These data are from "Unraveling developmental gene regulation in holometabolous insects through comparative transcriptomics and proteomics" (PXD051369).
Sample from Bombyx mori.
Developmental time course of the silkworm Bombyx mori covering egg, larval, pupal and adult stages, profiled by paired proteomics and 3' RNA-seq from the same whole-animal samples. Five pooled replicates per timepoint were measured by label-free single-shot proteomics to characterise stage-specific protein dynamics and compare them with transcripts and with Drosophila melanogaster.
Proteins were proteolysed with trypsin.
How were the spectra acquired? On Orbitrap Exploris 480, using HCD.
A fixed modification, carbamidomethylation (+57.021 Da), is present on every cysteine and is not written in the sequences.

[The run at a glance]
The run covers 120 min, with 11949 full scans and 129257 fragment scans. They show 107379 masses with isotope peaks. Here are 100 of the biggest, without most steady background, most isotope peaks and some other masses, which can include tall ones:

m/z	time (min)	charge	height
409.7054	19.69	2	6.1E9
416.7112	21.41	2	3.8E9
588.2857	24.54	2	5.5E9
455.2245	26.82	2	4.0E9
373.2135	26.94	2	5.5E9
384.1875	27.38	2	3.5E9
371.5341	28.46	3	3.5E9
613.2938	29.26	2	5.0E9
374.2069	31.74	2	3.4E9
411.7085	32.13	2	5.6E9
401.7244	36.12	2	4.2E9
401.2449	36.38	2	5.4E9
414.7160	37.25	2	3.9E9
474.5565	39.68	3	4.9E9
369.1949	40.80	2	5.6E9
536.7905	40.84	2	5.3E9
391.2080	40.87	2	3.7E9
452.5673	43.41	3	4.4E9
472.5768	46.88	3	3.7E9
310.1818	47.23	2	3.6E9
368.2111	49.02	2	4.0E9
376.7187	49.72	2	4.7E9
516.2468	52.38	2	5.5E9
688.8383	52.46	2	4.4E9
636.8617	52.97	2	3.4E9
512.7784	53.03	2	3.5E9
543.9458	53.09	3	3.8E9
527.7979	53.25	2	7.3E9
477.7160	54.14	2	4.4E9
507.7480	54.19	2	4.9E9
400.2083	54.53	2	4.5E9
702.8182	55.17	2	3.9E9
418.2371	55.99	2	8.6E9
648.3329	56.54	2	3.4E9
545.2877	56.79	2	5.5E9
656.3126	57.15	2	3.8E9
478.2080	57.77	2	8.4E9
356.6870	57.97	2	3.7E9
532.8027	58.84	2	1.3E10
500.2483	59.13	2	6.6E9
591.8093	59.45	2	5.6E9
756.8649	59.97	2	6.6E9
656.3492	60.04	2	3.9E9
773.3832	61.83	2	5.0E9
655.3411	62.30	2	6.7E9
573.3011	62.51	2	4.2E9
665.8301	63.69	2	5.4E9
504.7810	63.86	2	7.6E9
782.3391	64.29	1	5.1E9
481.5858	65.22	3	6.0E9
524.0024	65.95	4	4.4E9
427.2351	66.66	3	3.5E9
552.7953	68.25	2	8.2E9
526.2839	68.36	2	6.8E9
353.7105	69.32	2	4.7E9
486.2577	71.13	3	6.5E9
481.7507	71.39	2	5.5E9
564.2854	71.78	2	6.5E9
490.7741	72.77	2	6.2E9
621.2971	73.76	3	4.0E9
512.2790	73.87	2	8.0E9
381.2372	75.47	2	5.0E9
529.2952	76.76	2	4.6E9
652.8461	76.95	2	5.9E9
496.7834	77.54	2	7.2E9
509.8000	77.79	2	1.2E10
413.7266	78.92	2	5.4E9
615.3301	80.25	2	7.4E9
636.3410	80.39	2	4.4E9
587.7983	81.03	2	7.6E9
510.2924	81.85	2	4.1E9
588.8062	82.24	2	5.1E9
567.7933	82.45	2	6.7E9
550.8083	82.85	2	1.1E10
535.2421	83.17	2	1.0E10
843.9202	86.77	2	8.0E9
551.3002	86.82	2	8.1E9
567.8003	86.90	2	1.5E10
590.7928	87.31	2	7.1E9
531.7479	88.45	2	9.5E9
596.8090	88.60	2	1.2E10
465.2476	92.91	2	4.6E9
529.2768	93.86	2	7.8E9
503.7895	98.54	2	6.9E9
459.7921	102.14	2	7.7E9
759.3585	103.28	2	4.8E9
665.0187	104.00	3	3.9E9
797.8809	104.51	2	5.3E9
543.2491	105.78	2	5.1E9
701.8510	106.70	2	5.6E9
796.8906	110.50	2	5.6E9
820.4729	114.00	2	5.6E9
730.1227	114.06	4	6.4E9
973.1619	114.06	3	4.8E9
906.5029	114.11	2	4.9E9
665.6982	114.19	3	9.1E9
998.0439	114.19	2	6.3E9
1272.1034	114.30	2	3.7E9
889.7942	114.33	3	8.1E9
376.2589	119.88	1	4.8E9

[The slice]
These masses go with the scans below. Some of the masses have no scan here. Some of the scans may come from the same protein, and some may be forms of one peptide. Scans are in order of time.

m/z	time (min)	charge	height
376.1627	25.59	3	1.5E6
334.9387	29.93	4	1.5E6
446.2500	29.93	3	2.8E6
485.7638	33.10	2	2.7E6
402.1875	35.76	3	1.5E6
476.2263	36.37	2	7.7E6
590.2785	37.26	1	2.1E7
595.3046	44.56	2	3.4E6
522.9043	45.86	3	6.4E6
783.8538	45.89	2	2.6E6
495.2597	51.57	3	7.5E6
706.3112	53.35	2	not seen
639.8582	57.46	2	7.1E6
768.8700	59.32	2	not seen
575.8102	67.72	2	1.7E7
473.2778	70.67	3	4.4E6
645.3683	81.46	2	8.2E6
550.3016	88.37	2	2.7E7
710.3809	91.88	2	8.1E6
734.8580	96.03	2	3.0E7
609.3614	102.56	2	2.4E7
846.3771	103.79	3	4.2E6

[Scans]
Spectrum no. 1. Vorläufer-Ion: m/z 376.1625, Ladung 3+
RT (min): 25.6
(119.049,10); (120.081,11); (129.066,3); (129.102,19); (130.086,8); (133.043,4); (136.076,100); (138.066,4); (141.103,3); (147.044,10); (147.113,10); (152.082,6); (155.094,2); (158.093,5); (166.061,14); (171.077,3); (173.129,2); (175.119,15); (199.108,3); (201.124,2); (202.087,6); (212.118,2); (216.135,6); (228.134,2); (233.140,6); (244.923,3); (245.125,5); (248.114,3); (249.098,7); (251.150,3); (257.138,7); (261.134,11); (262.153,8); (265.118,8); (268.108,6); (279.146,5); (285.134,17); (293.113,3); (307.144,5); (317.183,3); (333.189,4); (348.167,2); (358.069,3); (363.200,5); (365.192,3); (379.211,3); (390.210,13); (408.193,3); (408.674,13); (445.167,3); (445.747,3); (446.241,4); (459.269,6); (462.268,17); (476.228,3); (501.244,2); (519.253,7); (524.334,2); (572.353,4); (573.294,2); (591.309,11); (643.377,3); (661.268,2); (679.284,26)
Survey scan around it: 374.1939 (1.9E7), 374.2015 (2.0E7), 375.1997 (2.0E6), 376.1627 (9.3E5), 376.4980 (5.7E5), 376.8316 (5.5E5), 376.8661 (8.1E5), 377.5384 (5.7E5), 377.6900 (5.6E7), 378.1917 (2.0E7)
Fragment matches: 120.08 -> immonium F | 129.07 -> GA internal | 133.04 -> immonium C(cam) | 136.08 -> immonium Y | 158.09 -> y1-NH3 | 175.12 -> y1 | 245.13 -> y2-NH3 | 257.14 -> FH-CO internal | 262.15 -> y2 | 285.13 -> FH internal | 333.19 -> y3 | 390.21 -> y4 | 408.67 -> y7++ | 445.17 -> FHC internal | 501.24 -> y5-H2O | 519.25 -> y5 | 661.27 -> y6-H2O | 679.28 -> y6
First choice: YFHCEGASR
Assignment confidence: confident
Source protein: Chitin-binding type-2 domain-containing protein (101740021, A0A8R2LUD6)

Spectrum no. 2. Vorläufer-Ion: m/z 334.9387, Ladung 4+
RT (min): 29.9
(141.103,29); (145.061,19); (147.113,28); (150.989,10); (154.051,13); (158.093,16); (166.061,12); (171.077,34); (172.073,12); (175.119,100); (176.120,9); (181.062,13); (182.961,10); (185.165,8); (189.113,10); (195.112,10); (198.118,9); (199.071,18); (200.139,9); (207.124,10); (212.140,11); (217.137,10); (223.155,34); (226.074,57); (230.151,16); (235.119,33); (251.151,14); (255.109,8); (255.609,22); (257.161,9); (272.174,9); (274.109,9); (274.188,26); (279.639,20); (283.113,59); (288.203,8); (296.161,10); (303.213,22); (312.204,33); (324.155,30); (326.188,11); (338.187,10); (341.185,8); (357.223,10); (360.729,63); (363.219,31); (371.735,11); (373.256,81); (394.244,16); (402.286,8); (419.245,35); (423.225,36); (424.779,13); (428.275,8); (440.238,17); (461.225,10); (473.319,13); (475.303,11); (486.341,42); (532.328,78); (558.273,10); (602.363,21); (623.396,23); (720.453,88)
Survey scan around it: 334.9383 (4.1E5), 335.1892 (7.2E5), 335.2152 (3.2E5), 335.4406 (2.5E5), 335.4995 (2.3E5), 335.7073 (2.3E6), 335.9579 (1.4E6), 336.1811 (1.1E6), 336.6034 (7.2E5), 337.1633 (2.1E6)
Fragment matches: 145.06 -> SG internal | 158.09 -> y1-NH3 | 172.07 -> GN internal | 175.12 -> y1 | 176.12 -> y1 isotope | 199.07 -> b2-H2O | 207.12 -> PH-CO internal | 212.14 -> TK-H2O internal | 223.16 -> HI-CO internal | 230.15 -> TK internal | 235.12 -> PH internal | 251.15 -> HI internal | 257.16 -> y2-NH3 | 274.19 -> y2 | 312.20 -> y5++ | 360.73 -> y6++ | 373.26 -> y3 | 424.78 -> y7++ | 475.30 -> y8++ | 486.34 -> y4 | 532.33 -> y9++ | 623.40 -> y5 | 720.45 -> y6
First choice: ESGNTKPHIVVR
Assignment confidence: confident
Source protein: Cysteine proteinase (A0A8R2C5E0)

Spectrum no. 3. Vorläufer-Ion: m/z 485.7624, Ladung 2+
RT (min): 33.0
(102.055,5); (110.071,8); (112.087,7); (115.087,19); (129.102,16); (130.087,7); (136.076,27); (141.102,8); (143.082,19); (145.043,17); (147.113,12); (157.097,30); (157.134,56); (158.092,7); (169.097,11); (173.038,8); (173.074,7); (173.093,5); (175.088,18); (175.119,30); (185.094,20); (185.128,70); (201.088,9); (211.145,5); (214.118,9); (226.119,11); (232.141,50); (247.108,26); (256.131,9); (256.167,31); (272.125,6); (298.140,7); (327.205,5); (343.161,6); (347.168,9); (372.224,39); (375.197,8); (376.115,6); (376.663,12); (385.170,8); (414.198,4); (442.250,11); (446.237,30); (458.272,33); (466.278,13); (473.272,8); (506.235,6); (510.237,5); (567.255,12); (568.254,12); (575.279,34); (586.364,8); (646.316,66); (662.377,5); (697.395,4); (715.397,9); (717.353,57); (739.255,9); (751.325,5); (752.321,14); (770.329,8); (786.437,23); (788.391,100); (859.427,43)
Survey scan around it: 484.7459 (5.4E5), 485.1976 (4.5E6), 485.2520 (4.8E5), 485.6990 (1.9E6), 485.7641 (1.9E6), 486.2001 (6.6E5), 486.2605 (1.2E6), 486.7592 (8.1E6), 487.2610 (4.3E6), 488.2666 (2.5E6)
Fragment matches: 102.06 -> immonium E | 129.10 -> y1-H2O | 130.09 -> y1-NH3 | 147.11 -> y1 | 157.10 -> a2 | 185.09 -> b2 | 256.13 -> b3 | 372.22 -> y3 | 385.17 -> b4 | 442.25 -> y8++ | 473.27 -> y4 | 586.36 -> y5 | 697.40 -> y6-H2O | 715.40 -> y6 | 786.44 -> y7
First choice: SPAEITPQK
Assignment confidence: confident
Source protein: Glutaredoxin 3 (101740651, A0A8R2QS10)

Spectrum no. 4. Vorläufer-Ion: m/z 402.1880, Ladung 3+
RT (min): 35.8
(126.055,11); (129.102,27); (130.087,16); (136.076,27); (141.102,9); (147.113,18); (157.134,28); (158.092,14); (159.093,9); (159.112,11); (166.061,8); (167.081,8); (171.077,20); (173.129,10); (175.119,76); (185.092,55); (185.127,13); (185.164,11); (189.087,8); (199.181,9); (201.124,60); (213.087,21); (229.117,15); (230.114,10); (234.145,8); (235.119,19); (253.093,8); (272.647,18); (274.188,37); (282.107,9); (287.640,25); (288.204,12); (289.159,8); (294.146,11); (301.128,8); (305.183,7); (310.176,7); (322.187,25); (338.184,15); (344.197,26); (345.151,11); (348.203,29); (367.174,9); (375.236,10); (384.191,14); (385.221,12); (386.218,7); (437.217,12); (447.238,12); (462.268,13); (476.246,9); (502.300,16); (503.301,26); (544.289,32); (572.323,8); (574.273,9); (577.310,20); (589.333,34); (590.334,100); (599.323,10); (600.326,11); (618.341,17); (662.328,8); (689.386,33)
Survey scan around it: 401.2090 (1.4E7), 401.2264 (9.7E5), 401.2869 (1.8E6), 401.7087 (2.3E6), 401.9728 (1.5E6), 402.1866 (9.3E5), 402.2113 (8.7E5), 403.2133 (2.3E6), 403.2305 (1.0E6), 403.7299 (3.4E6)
Fragment matches: 129.10 -> y1-H2O | 130.09 -> y1-NH3 | 136.08 -> immonium Y | 147.11 -> y1 | 189.09 -> a2 | 272.65 -> y4++ | 310.18 -> y2 | 447.24 -> y3 | 544.29 -> y4
First choice: ESDLTDPHYK
Assignment confidence: fairly confident
Source protein: Cysteine proteinase (A0A8R2C5E0)

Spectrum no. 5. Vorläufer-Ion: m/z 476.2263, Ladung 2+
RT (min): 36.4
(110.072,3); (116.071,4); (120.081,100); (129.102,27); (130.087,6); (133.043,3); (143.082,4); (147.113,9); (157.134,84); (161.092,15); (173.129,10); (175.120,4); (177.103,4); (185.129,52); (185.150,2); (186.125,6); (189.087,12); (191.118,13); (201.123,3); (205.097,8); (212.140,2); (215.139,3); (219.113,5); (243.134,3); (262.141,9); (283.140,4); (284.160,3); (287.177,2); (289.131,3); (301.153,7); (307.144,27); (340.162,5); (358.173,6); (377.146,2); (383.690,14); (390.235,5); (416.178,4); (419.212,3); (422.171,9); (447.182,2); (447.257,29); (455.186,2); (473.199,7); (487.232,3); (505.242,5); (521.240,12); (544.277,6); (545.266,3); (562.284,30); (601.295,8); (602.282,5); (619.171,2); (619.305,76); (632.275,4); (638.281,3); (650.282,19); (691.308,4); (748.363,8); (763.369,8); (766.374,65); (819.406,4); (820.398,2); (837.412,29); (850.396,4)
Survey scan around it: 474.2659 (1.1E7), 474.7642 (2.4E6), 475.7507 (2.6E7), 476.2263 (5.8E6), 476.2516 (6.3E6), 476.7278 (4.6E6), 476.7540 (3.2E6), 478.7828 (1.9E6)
Fragment matches: 129.10 -> y1-H2O | 130.09 -> y1-NH3 | 133.04 -> immonium C(cam) | 147.11 -> y1 | 161.09 -> a2 | 189.09 -> b2 | 284.16 -> b3-H2O | 289.13 -> y2-H2O | 307.14 -> y2 | 422.17 -> y3 | 521.24 -> y4 | 632.28 -> y5-H2O | 650.28 -> y5 | 763.37 -> y6 | 850.40 -> y7
First choice: TSIEVDCK
Assignment confidence: confident
Source protein: Cysteine proteinase (A0A8R2C5E0)
Likely also present: LAFGDGKDK, 2+, precursor 475.75. Ions: 185.13 -> b2 | 262.14 -> y2 | 390.24 -> y3 | 447.26 -> y4 | 562.28 -> y5 | 619.31 -> y6 | 766.37 -> y7 | 837.41 -> y8

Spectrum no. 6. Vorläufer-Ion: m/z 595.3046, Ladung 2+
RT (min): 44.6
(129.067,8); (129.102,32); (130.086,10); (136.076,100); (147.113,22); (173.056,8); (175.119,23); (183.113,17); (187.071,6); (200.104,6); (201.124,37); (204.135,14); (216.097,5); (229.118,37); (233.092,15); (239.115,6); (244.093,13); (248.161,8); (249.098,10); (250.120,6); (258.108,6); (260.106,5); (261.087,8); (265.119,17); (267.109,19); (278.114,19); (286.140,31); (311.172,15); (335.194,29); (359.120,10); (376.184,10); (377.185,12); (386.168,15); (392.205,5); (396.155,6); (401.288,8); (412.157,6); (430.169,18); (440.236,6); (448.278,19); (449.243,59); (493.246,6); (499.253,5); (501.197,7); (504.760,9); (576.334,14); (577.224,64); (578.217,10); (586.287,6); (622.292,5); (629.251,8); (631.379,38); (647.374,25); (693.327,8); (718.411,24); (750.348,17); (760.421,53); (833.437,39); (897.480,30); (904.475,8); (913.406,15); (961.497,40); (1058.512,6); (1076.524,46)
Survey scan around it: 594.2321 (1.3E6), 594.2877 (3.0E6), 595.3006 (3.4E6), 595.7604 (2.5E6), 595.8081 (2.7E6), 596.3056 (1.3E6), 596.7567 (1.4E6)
Fragment matches: 129.10 -> y1-H2O | 130.09 -> y1-NH3 | 147.11 -> y1 | 201.12 -> a2 | 229.12 -> b2 | 244.09 -> DGA internal | 248.16 -> y2 | 258.11 -> ADA internal | 286.14 -> b3 | 335.19 -> y3 | 359.12 -> DGAD internal | 386.17 -> DAAQ internal | 448.28 -> y4 | 576.33 -> y5 | 647.37 -> y6 | 718.41 -> y7 | 833.44 -> y8 | 904.48 -> y9 | 961.50 -> y10 | 1058.51 -> y11-H2O | 1076.52 -> y11
First choice: IDGADAAQISTK
Assignment confidence: confident
Source protein: Glutaredoxin 3 (101740651, A0A8R2QS10)
Likely also present: YNYGAETNMK, 2+, precursor 595.76. Ions: 278.11 -> b2 | 493.25 -> y4 | 622.29 -> y5 | 693.33 -> y6 | 750.35 -> y7 | 913.41 -> y8

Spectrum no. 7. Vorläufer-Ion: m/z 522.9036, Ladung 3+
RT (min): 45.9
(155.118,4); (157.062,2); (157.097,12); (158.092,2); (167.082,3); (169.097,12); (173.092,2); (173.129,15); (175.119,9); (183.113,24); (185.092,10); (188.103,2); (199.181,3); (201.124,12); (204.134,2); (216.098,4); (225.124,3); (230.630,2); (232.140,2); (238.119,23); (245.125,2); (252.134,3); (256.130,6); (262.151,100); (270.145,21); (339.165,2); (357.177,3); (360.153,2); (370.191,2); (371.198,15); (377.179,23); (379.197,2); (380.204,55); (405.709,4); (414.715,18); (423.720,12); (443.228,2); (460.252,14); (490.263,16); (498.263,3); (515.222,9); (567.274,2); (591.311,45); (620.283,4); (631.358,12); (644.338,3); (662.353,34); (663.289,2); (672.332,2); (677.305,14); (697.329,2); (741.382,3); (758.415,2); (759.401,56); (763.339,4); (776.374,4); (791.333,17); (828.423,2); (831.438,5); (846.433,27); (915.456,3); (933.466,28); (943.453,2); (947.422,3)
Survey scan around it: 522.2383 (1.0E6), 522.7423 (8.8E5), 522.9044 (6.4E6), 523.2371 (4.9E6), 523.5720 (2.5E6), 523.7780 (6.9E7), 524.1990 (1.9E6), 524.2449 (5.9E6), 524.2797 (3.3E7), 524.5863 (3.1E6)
Fragment matches: 158.09 -> y1-NH3 | 175.12 -> y1 | 230.63 -> y4++ | 245.13 -> y2-NH3 | 262.15 -> y2 | 443.23 -> y4-NH3 | 460.25 -> y4 | 515.22 -> b4 | 620.28 -> y5 | 677.31 -> y6 | 763.34 -> a6 | 776.37 -> y7 | 791.33 -> b6 | 947.42 -> b8
First choice: RQDDFEVGCPTSR
Assignment confidence: confident
Source protein: Protein sleepless (A0A8R2AU50)

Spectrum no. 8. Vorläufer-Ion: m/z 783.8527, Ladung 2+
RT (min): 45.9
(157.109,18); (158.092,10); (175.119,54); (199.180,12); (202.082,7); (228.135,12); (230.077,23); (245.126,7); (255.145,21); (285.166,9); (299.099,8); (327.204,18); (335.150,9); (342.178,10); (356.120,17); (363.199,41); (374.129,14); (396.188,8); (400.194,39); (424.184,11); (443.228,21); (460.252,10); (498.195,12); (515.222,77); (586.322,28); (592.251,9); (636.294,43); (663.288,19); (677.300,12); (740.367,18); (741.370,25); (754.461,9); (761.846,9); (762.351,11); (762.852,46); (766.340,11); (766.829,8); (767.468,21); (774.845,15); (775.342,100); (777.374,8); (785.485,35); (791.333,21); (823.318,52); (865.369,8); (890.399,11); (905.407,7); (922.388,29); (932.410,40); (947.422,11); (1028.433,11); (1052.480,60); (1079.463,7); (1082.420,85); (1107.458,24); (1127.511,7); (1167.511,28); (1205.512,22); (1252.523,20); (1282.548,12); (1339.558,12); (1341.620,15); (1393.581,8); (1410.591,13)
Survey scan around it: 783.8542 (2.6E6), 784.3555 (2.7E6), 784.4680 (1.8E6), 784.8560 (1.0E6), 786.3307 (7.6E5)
Same neutral mass as scan 7, in a different charge state and at about the same time. Shared peaks include that scan's b4, b6, b8, y1, y4 and y6.
Fragment matches: 157.11 -> y1-H2O | 158.09 -> y1-NH3 | 175.12 -> y1 | 245.13 -> y2-NH3 | 285.17 -> b2 | 363.20 -> y3 | 400.19 -> b3 | 443.23 -> y4-NH3 | 460.25 -> y4 | 498.20 -> b4-NH3 | 515.22 -> b4 | 677.30 -> y6 | 774.85 -> precursor-H2O++ | 775.34 -> precursor-NH3++ | 791.33 -> b6 | 890.40 -> b7 | 905.41 -> y8 | 947.42 -> b8 | 1052.48 -> y9 | 1079.46 -> a9 | 1107.46 -> b9 | 1167.51 -> y10 | 1282.55 -> y11 | 1393.58 -> y12-NH3 | 1410.59 -> y12
First choice: RQDDFEVGCPTSR
Assignment confidence: confident
Source protein: Protein sleepless (A0A8R2AU50)

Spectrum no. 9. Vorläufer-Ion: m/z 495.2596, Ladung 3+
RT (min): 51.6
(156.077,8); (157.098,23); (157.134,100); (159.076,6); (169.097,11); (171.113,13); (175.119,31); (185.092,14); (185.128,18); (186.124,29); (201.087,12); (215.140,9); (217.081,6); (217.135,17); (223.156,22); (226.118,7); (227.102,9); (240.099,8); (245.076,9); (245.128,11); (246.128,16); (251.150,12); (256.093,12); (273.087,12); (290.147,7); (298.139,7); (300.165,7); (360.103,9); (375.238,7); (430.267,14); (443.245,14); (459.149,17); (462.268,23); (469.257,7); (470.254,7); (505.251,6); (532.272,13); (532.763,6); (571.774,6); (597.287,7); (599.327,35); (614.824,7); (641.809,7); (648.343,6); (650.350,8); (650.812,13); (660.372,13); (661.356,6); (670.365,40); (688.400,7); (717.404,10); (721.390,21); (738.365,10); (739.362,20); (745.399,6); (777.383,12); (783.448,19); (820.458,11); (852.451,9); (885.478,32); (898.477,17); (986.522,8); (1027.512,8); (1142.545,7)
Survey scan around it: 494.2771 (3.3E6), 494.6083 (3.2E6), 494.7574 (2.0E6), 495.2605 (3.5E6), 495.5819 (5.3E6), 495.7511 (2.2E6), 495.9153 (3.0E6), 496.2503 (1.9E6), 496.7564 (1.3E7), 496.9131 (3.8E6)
Relative to scan 3, this peptide measures about 513.25 Da heavier. Shared peaks include scan 3's b2. Moved by the same mass: that scan's y1 to 660.37 (y5 here), y3 to 885.48 (y7 here), y4 to 986.52 (y8 here).
Fragment matches: 157.10 -> a2 | 175.12 -> y1 | 185.09 -> b2 | 290.15 -> y2 | 443.25 -> y7++ | 532.27 -> y4 | 614.82 -> y10++ | 650.35 -> y11++ | 660.37 -> y5 | 885.48 -> y7 | 986.52 -> y8
First choice: SPAEITPQKLEDR
Assignment confidence: fairly confident
Source protein: Glutaredoxin 3 (101740651, A0A8R2QS10)

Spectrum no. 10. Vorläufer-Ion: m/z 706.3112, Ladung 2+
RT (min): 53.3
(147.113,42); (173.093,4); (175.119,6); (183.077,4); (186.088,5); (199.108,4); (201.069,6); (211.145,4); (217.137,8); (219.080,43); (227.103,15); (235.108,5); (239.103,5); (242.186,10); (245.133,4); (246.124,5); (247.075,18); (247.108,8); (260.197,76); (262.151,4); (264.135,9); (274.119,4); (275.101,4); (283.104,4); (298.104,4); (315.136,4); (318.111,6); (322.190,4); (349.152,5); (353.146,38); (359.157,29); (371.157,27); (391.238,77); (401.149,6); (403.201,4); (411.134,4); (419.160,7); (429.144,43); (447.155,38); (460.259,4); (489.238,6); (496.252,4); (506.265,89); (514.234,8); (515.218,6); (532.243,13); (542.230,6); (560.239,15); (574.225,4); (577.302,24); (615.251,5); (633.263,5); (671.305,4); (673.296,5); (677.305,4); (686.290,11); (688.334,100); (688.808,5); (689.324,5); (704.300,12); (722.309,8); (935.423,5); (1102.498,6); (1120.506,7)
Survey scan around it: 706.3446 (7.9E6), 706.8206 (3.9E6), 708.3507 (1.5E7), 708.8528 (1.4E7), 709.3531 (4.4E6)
Fragment matches: no assignments
First choice: unknown

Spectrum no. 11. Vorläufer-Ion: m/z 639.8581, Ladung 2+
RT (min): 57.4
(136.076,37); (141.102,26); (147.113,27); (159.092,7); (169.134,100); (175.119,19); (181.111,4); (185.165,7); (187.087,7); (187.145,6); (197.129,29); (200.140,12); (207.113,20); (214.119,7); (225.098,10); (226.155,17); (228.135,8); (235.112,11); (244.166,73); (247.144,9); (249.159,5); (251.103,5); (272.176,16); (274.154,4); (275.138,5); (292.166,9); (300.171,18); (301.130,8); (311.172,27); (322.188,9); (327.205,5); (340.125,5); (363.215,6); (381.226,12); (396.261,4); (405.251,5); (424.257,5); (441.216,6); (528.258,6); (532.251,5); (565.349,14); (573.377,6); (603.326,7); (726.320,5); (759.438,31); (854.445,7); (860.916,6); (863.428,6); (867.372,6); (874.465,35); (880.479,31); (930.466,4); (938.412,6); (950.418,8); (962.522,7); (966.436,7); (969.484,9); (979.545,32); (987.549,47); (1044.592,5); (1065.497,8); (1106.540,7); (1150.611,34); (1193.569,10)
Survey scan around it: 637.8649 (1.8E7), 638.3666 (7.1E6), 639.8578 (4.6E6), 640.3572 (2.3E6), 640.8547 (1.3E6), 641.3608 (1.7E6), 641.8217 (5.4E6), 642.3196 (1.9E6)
Fragment matches: 136.08 -> immonium Y | 175.12 -> y1 | 274.15 -> b2-H2O | 275.14 -> b2-NH3 | 292.17 -> b2 | 405.25 -> b3 | 573.38 -> y5 | 759.44 -> y7 | 874.47 -> y8 | 987.55 -> y9 | 1150.61 -> y10
First choice: KYIDGELVVSR
Assignment confidence: confident
Source protein: Protein sleepless (A0A8R2AU50)

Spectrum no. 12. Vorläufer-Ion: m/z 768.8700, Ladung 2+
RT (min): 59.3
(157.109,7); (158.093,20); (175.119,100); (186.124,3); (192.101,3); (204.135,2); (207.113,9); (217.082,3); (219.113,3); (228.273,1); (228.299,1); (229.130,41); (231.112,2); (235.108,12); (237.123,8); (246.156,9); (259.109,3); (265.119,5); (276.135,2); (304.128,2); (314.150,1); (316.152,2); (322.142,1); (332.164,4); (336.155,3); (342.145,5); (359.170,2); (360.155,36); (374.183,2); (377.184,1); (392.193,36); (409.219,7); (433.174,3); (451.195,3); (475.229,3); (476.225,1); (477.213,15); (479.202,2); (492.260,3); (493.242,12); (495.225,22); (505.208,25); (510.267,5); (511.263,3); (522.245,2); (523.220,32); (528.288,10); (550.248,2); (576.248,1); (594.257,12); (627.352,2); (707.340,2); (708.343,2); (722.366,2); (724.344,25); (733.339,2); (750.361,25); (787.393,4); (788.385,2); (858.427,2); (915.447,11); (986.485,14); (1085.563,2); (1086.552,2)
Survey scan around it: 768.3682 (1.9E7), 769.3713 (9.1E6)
Fragment matches: 157.11 -> y1-H2O | 158.09 -> y1-NH3 | 175.12 -> y1 | 207.11 -> a2 | 235.11 -> b2 | 304.13 -> b3-H2O | 316.15 -> SEV internal | 322.14 -> b3 | 433.17 -> b4-H2O | 511.26 -> y4-NH3 | 528.29 -> y4 | 550.25 -> b5 | 627.35 -> y5 | 787.39 -> y6 | 858.43 -> y7 | 915.45 -> y8 | 986.49 -> y9 | 1085.56 -> y10
First choice: SFSEVAGACVPQQR with an M+1 precursor
Assignment confidence: confident
Source protein: Chitin-binding type-2 domain-containing protein (101740021, A0A8R2LUD6)

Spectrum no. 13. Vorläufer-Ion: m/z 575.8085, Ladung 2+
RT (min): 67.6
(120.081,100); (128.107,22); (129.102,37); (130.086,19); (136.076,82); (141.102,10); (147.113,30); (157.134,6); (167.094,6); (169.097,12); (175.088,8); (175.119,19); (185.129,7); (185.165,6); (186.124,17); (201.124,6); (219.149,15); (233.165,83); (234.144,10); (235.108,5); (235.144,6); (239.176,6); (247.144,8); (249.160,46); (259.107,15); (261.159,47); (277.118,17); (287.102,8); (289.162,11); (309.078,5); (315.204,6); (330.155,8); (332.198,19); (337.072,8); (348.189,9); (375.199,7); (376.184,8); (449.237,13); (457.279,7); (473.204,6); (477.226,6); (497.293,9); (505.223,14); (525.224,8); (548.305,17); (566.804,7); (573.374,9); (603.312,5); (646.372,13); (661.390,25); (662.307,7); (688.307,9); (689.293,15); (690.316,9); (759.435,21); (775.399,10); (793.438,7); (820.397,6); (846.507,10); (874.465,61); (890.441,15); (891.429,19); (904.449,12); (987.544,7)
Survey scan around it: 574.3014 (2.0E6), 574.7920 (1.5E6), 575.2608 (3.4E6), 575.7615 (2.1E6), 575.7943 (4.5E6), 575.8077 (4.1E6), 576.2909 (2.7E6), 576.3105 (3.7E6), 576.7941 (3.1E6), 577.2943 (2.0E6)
Compared with scan 11, the neutral mass is about 128.10 Da lighter. Shared peaks include that scan's y1, y5, y7, y8 and y9.
Fragment matches: 136.08 -> immonium Y | 175.12 -> y1 | 249.16 -> a2 | 566.80 -> precursor-H2O++ | 573.37 -> y5 | 759.44 -> y7 | 874.47 -> y8 | 987.54 -> y9
First choice: YIDGELVVSR
Assignment confidence: confident
Source protein: Protein sleepless (A0A8R2AU50)

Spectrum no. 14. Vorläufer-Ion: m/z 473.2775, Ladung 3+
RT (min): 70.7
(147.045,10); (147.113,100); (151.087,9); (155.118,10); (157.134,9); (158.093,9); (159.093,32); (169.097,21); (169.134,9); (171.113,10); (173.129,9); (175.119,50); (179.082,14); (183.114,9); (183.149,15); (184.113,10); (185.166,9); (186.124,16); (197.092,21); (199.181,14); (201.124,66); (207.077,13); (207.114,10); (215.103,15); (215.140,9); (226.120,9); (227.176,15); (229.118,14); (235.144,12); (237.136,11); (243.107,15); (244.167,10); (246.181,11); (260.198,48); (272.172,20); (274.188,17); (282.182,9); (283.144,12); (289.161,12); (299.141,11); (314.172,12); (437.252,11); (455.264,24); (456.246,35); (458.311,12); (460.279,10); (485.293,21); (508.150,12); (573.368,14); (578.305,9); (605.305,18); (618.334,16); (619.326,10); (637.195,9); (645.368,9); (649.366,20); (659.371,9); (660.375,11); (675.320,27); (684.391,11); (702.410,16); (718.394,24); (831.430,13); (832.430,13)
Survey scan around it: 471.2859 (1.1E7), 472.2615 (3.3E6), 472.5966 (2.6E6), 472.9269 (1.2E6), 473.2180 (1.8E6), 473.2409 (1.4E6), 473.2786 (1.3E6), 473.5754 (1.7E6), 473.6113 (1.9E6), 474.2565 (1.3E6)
Fragment matches: 147.11 -> y1 | 260.20 -> y2 | 645.37 -> y11++ | 649.37 -> y5
First choice: KLAQQSLNQFLK
Assignment confidence: fairly confident
Source protein: Cysteine proteinase (A0A8R2C5E0)

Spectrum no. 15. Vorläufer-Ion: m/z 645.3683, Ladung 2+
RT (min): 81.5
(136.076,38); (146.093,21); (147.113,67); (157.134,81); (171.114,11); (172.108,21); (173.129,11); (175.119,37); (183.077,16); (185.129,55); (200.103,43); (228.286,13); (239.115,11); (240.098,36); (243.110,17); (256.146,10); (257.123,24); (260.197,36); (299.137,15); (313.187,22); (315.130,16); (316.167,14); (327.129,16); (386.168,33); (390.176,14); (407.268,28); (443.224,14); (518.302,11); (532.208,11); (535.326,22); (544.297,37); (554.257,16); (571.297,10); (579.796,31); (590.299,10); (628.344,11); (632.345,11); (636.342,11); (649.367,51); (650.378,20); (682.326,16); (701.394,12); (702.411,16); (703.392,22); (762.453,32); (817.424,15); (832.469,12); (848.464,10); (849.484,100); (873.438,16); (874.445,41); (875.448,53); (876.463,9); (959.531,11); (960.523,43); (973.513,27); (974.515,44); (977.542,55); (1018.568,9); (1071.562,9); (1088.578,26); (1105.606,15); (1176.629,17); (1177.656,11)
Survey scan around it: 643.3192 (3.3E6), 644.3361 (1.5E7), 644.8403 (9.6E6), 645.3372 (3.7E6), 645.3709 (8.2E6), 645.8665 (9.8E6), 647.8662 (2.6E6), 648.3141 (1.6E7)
Against scan 14, this peptide measures about 128.09 Da lighter. The peaks in common include scan 14's y1, y2 and y5.
Fragment matches: 147.11 -> y1 | 157.13 -> a2 | 172.11 -> AQ-CO internal | 185.13 -> b2 | 200.10 -> AQ internal | 243.11 -> NQ internal | 257.12 -> QQ internal | 260.20 -> y2 | 313.19 -> b3 | 390.18 -> NQF internal | 407.27 -> y3 | 443.22 -> QSLN internal | 518.30 -> y4-NH3 | 535.33 -> y4 | 544.30 -> y9-H2O++ | 632.35 -> y5-NH3 | 649.37 -> y5 | 762.45 -> y6 | 849.48 -> y7 | 959.53 -> y8-H2O | 960.52 -> y8-NH3 | 977.54 -> y8 | 1088.58 -> y9-NH3 | 1105.61 -> y9 | 1176.63 -> y10
First choice: LAQQSLNQFLK
Assignment confidence: fairly confident
Source protein: Cysteine proteinase (A0A8R2C5E0)

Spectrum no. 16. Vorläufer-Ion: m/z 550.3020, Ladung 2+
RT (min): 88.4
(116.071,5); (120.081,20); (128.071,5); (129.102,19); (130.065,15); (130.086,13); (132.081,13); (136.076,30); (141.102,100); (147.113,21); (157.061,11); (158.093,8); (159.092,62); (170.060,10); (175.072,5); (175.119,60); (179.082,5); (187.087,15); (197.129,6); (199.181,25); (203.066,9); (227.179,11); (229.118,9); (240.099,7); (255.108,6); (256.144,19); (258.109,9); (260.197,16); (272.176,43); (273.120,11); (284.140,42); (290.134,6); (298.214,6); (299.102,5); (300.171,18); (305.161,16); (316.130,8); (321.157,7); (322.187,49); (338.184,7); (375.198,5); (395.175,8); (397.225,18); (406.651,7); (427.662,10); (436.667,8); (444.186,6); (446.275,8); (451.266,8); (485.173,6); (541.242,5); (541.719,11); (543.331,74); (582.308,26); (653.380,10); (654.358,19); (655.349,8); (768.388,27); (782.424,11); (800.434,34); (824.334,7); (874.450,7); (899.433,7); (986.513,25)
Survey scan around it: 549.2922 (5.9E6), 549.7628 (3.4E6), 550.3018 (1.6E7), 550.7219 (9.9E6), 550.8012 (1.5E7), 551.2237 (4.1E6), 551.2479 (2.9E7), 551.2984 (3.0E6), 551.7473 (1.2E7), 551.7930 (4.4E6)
Fragment matches: 129.10 -> y1-H2O | 130.09 -> y1-NH3 | 147.11 -> y1 | 159.09 -> immonium W | 260.20 -> y2 | 272.18 -> a2 | 300.17 -> b2 | 397.23 -> PWL internal | 444.19 -> WEQ internal | 446.28 -> y3 | 541.24 -> WEQP internal | 543.33 -> y4 | 654.36 -> y5-NH3 | 782.42 -> y6-H2O | 800.43 -> y6 | 986.51 -> y7
First choice: IWEQPWLK
Assignment confidence: confident
Source protein: Cysteine proteinase (A0A8R2C5E0)

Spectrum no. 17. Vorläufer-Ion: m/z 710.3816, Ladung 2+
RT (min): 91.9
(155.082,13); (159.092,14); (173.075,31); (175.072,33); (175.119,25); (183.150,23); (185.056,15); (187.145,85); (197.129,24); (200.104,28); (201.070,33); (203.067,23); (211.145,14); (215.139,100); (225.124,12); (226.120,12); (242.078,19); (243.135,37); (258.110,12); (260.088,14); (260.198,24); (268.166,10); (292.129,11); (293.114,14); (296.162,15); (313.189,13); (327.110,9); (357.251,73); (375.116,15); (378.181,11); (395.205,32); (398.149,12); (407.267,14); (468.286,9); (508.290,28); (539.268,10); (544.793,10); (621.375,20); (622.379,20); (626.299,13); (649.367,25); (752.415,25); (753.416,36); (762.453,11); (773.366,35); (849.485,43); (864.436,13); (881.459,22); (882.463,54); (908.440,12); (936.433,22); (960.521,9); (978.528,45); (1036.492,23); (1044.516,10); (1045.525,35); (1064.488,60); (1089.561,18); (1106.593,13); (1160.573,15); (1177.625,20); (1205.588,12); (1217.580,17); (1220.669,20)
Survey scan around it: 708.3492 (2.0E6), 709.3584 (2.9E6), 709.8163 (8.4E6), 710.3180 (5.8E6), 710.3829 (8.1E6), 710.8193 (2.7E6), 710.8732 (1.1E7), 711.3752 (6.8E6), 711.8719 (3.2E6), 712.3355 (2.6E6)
Compared with scan 15, this peptide measures about 130.03 Da heavier. The peaks in common include scan 15's y2, y3, y5, y6 and y7.
Fragment matches: 215.14 -> a2 | 225.12 -> b2-H2O | 243.14 -> b2 | 260.20 -> y2 | 296.16 -> b3-H2O | 313.19 -> LAQ internal | 407.27 -> y3 | 544.79 -> y9-H2O++ | 649.37 -> y5 | 762.45 -> y6 | 849.49 -> y7 | 960.52 -> y8-H2O | 978.53 -> y8 | 1089.56 -> y9-NH3 | 1106.59 -> y9 | 1177.63 -> y10
First choice: ELAQQ(deam)SLNQFLK
Assignment confidence: confident
Source protein: Cysteine proteinase (A0A8R2C5E0)

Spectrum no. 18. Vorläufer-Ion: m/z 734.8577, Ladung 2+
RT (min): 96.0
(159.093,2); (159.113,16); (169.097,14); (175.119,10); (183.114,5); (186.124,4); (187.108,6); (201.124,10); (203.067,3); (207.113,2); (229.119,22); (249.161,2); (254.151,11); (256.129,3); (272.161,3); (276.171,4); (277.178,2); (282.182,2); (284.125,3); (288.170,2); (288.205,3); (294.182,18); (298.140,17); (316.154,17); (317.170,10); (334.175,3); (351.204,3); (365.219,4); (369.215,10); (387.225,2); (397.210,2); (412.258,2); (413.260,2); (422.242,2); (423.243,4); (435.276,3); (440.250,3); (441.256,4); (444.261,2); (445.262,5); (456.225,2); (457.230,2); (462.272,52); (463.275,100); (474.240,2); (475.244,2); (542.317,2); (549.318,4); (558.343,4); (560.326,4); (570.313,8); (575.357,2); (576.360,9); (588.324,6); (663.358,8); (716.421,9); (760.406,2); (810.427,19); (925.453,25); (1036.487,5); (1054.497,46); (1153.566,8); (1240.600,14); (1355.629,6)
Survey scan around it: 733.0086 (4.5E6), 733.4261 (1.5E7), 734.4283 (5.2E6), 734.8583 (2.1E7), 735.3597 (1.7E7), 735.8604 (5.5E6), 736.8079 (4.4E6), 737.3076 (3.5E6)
Fragment matches: 175.12 -> y1 | 201.12 -> a2 | 229.12 -> b2 | 288.21 -> y2 | 298.14 -> b3-H2O | 316.15 -> b3 | 397.21 -> b4-H2O | 435.28 -> y3 | 549.32 -> y4 | 663.36 -> y5 | 810.43 -> y6 | 925.45 -> y7 | 1036.49 -> y8-H2O | 1054.50 -> y8 | 1153.57 -> y9 | 1240.60 -> y10 | 1355.63 -> y11
First choice: LDSVEDFNNFIR
Assignment confidence: confident
Source protein: Glutaredoxin 3 (101740651, A0A8R2QS10)

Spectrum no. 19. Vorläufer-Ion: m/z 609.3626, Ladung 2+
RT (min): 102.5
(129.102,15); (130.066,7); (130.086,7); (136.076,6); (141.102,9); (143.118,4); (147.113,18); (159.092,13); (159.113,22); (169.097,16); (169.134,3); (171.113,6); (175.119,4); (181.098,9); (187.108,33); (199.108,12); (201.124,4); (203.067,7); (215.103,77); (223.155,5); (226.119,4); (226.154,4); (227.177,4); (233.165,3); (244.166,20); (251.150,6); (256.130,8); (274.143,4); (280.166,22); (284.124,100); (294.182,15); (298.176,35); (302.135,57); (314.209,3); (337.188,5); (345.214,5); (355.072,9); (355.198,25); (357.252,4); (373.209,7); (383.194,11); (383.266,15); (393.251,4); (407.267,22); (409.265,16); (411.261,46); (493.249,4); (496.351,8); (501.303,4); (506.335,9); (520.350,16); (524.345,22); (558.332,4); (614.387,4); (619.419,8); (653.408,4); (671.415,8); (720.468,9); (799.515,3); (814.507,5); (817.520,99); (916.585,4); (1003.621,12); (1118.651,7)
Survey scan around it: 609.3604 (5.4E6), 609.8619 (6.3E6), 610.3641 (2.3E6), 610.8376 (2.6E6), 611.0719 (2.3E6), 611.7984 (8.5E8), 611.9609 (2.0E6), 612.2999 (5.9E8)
Fragment matches: 129.10 -> y1-H2O | 130.09 -> y1-NH3 | 147.11 -> y1 | 171.11 -> PT-CO internal | 181.10 -> PT-H2O internal | 187.11 -> a2 | 199.11 -> PT internal | 201.12 -> TV internal | 203.07 -> DS internal | 215.10 -> b2 | 227.18 -> IL internal | 274.14 -> a3 | 280.17 -> VPT-H2O internal | 284.12 -> b3-H2O | 294.18 -> y2 | 298.18 -> VPT internal | 302.14 -> b3 | 314.21 -> TVI internal | 383.19 -> b4-H2O | 407.27 -> y3 | 409.27 -> y7++ | 411.26 -> PTVI internal | 520.35 -> y4 | 524.35 -> PTVIL internal | 619.42 -> y5 | 671.42 -> PTVILF internal | 720.47 -> y6 | 799.52 -> y7-H2O | 817.52 -> y7 | 916.59 -> y8 | 1003.62 -> y9 | 1118.65 -> y10
First choice: VDSVPTVILFK
Assignment confidence: confident
Source protein: Glutaredoxin 3 (101740651, A0A8R2QS10)

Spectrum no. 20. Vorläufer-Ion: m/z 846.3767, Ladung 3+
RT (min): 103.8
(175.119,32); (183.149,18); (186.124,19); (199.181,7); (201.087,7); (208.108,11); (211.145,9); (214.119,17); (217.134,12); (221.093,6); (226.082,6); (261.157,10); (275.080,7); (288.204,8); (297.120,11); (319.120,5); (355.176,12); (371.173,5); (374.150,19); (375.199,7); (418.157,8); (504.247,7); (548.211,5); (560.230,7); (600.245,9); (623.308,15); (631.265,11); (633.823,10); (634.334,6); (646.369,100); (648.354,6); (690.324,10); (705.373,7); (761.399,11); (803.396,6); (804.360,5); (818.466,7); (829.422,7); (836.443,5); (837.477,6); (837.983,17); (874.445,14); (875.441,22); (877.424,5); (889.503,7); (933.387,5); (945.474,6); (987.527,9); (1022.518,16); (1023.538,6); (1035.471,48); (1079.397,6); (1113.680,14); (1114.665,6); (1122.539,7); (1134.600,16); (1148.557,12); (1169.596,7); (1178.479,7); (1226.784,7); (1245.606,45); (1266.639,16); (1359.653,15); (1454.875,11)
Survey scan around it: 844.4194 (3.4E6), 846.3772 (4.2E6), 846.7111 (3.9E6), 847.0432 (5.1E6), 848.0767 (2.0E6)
Fragment matches: 175.12 -> y1 | 183.15 -> PL-CO internal | 186.12 -> a2 | 211.15 -> PL internal | 214.12 -> b2 | 275.08 -> NC internal | 288.20 -> y2 | 371.17 -> PLC internal | 374.15 -> b3 | 418.16 -> CWA internal | 560.23 -> b4 | 600.25 -> PLCND internal | 623.31 -> y10++ | 631.27 -> b5 | 646.37 -> y5 | 761.40 -> y6 | 875.44 -> y7 | 1035.47 -> y8 | 1079.40 -> b9 | 1148.56 -> y9 | 1178.48 -> b10 | 1245.61 -> y10 | 1359.65 -> y11
First choice: VNCWACSSNVNPLCNDPFNIR
Assignment confidence: confident
Source protein: Protein sleepless (A0A8R2AU50)

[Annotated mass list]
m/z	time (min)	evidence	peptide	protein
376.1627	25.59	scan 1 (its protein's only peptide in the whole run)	YFHCEGASR	Chitin-binding type-2 domain-containing protein (A0A8R2LUD6) (rests on one peptide)
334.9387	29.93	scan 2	ESGNTKPHIVVR	Cysteine proteinase (A0A8R2C5E0)
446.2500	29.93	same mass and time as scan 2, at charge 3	ESGNTKPHIVVR	Cysteine proteinase (A0A8R2C5E0)
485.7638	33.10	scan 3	SPAEITPQK	Glutaredoxin 3 (A0A8R2QS10)
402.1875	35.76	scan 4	ESDLTDPHYK	Cysteine proteinase (A0A8R2C5E0)
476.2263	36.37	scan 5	TSIEVDCK	Cysteine proteinase (A0A8R2C5E0)
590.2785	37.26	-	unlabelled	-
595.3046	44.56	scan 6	IDGADAAQISTK	Glutaredoxin 3 (A0A8R2QS10)
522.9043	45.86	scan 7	RQDDFEVGCPTSR	Protein sleepless (A0A8R2AU50)
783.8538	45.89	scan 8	RQDDFEVGCPTSR	Protein sleepless (A0A8R2AU50)
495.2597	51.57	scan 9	SPAEITPQKLEDR	Glutaredoxin 3 (A0A8R2QS10)
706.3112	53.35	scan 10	unlabelled	-
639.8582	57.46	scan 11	KYIDGELVVSR	Protein sleepless (A0A8R2AU50)
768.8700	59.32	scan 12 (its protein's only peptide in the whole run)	SFSEVAGACVPQQR with an M+1 precursor	Chitin-binding type-2 domain-containing protein (A0A8R2LUD6) (rests on one peptide)
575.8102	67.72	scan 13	YIDGELVVSR	Protein sleepless (A0A8R2AU50)
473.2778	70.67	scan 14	KLAQQSLNQFLK	Cysteine proteinase (A0A8R2C5E0)
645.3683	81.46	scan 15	LAQQSLNQFLK	Cysteine proteinase (A0A8R2C5E0)
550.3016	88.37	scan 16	IWEQPWLK	Cysteine proteinase (A0A8R2C5E0)
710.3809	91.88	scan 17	ELAQQ(deam)SLNQFLK	Cysteine proteinase (A0A8R2C5E0)
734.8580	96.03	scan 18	LDSVEDFNNFIR	Glutaredoxin 3 (A0A8R2QS10)
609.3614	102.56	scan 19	VDSVPTVILFK	Glutaredoxin 3 (A0A8R2QS10)
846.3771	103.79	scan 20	VNCWACSSNVNPLCNDPFNIR	Protein sleepless (A0A8R2AU50)

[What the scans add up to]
- Scans 1 and 12: 2 peptides of Chitin-binding type-2 domain-containing protein (101740021, A0A8R2LUD6). These scans cover residues 67-80 and 348-356 of its 561 residues.
- Scans 2, 4, 5, 14, 15, 16 and 17: 7 peptides of Cysteine proteinase (A0A8R2C5E0). These scans cover residues 888-921, 956-963, 965-972 and 998-1009 of its 1999 residues.
- Scans 3, 6, 9, 18 and 19: 5 peptides of Glutaredoxin 3 (101740651, A0A8R2QS10). These scans cover residues 6-17, 74-84, 92-103 and 112-124 of its 219 residues.
- Scans 7, 8, 11, 13 and 20: 4 peptides of Protein sleepless (A0A8R2AU50). These scans cover residues 23-43, 80-90 and 96-108 of its 149 residues.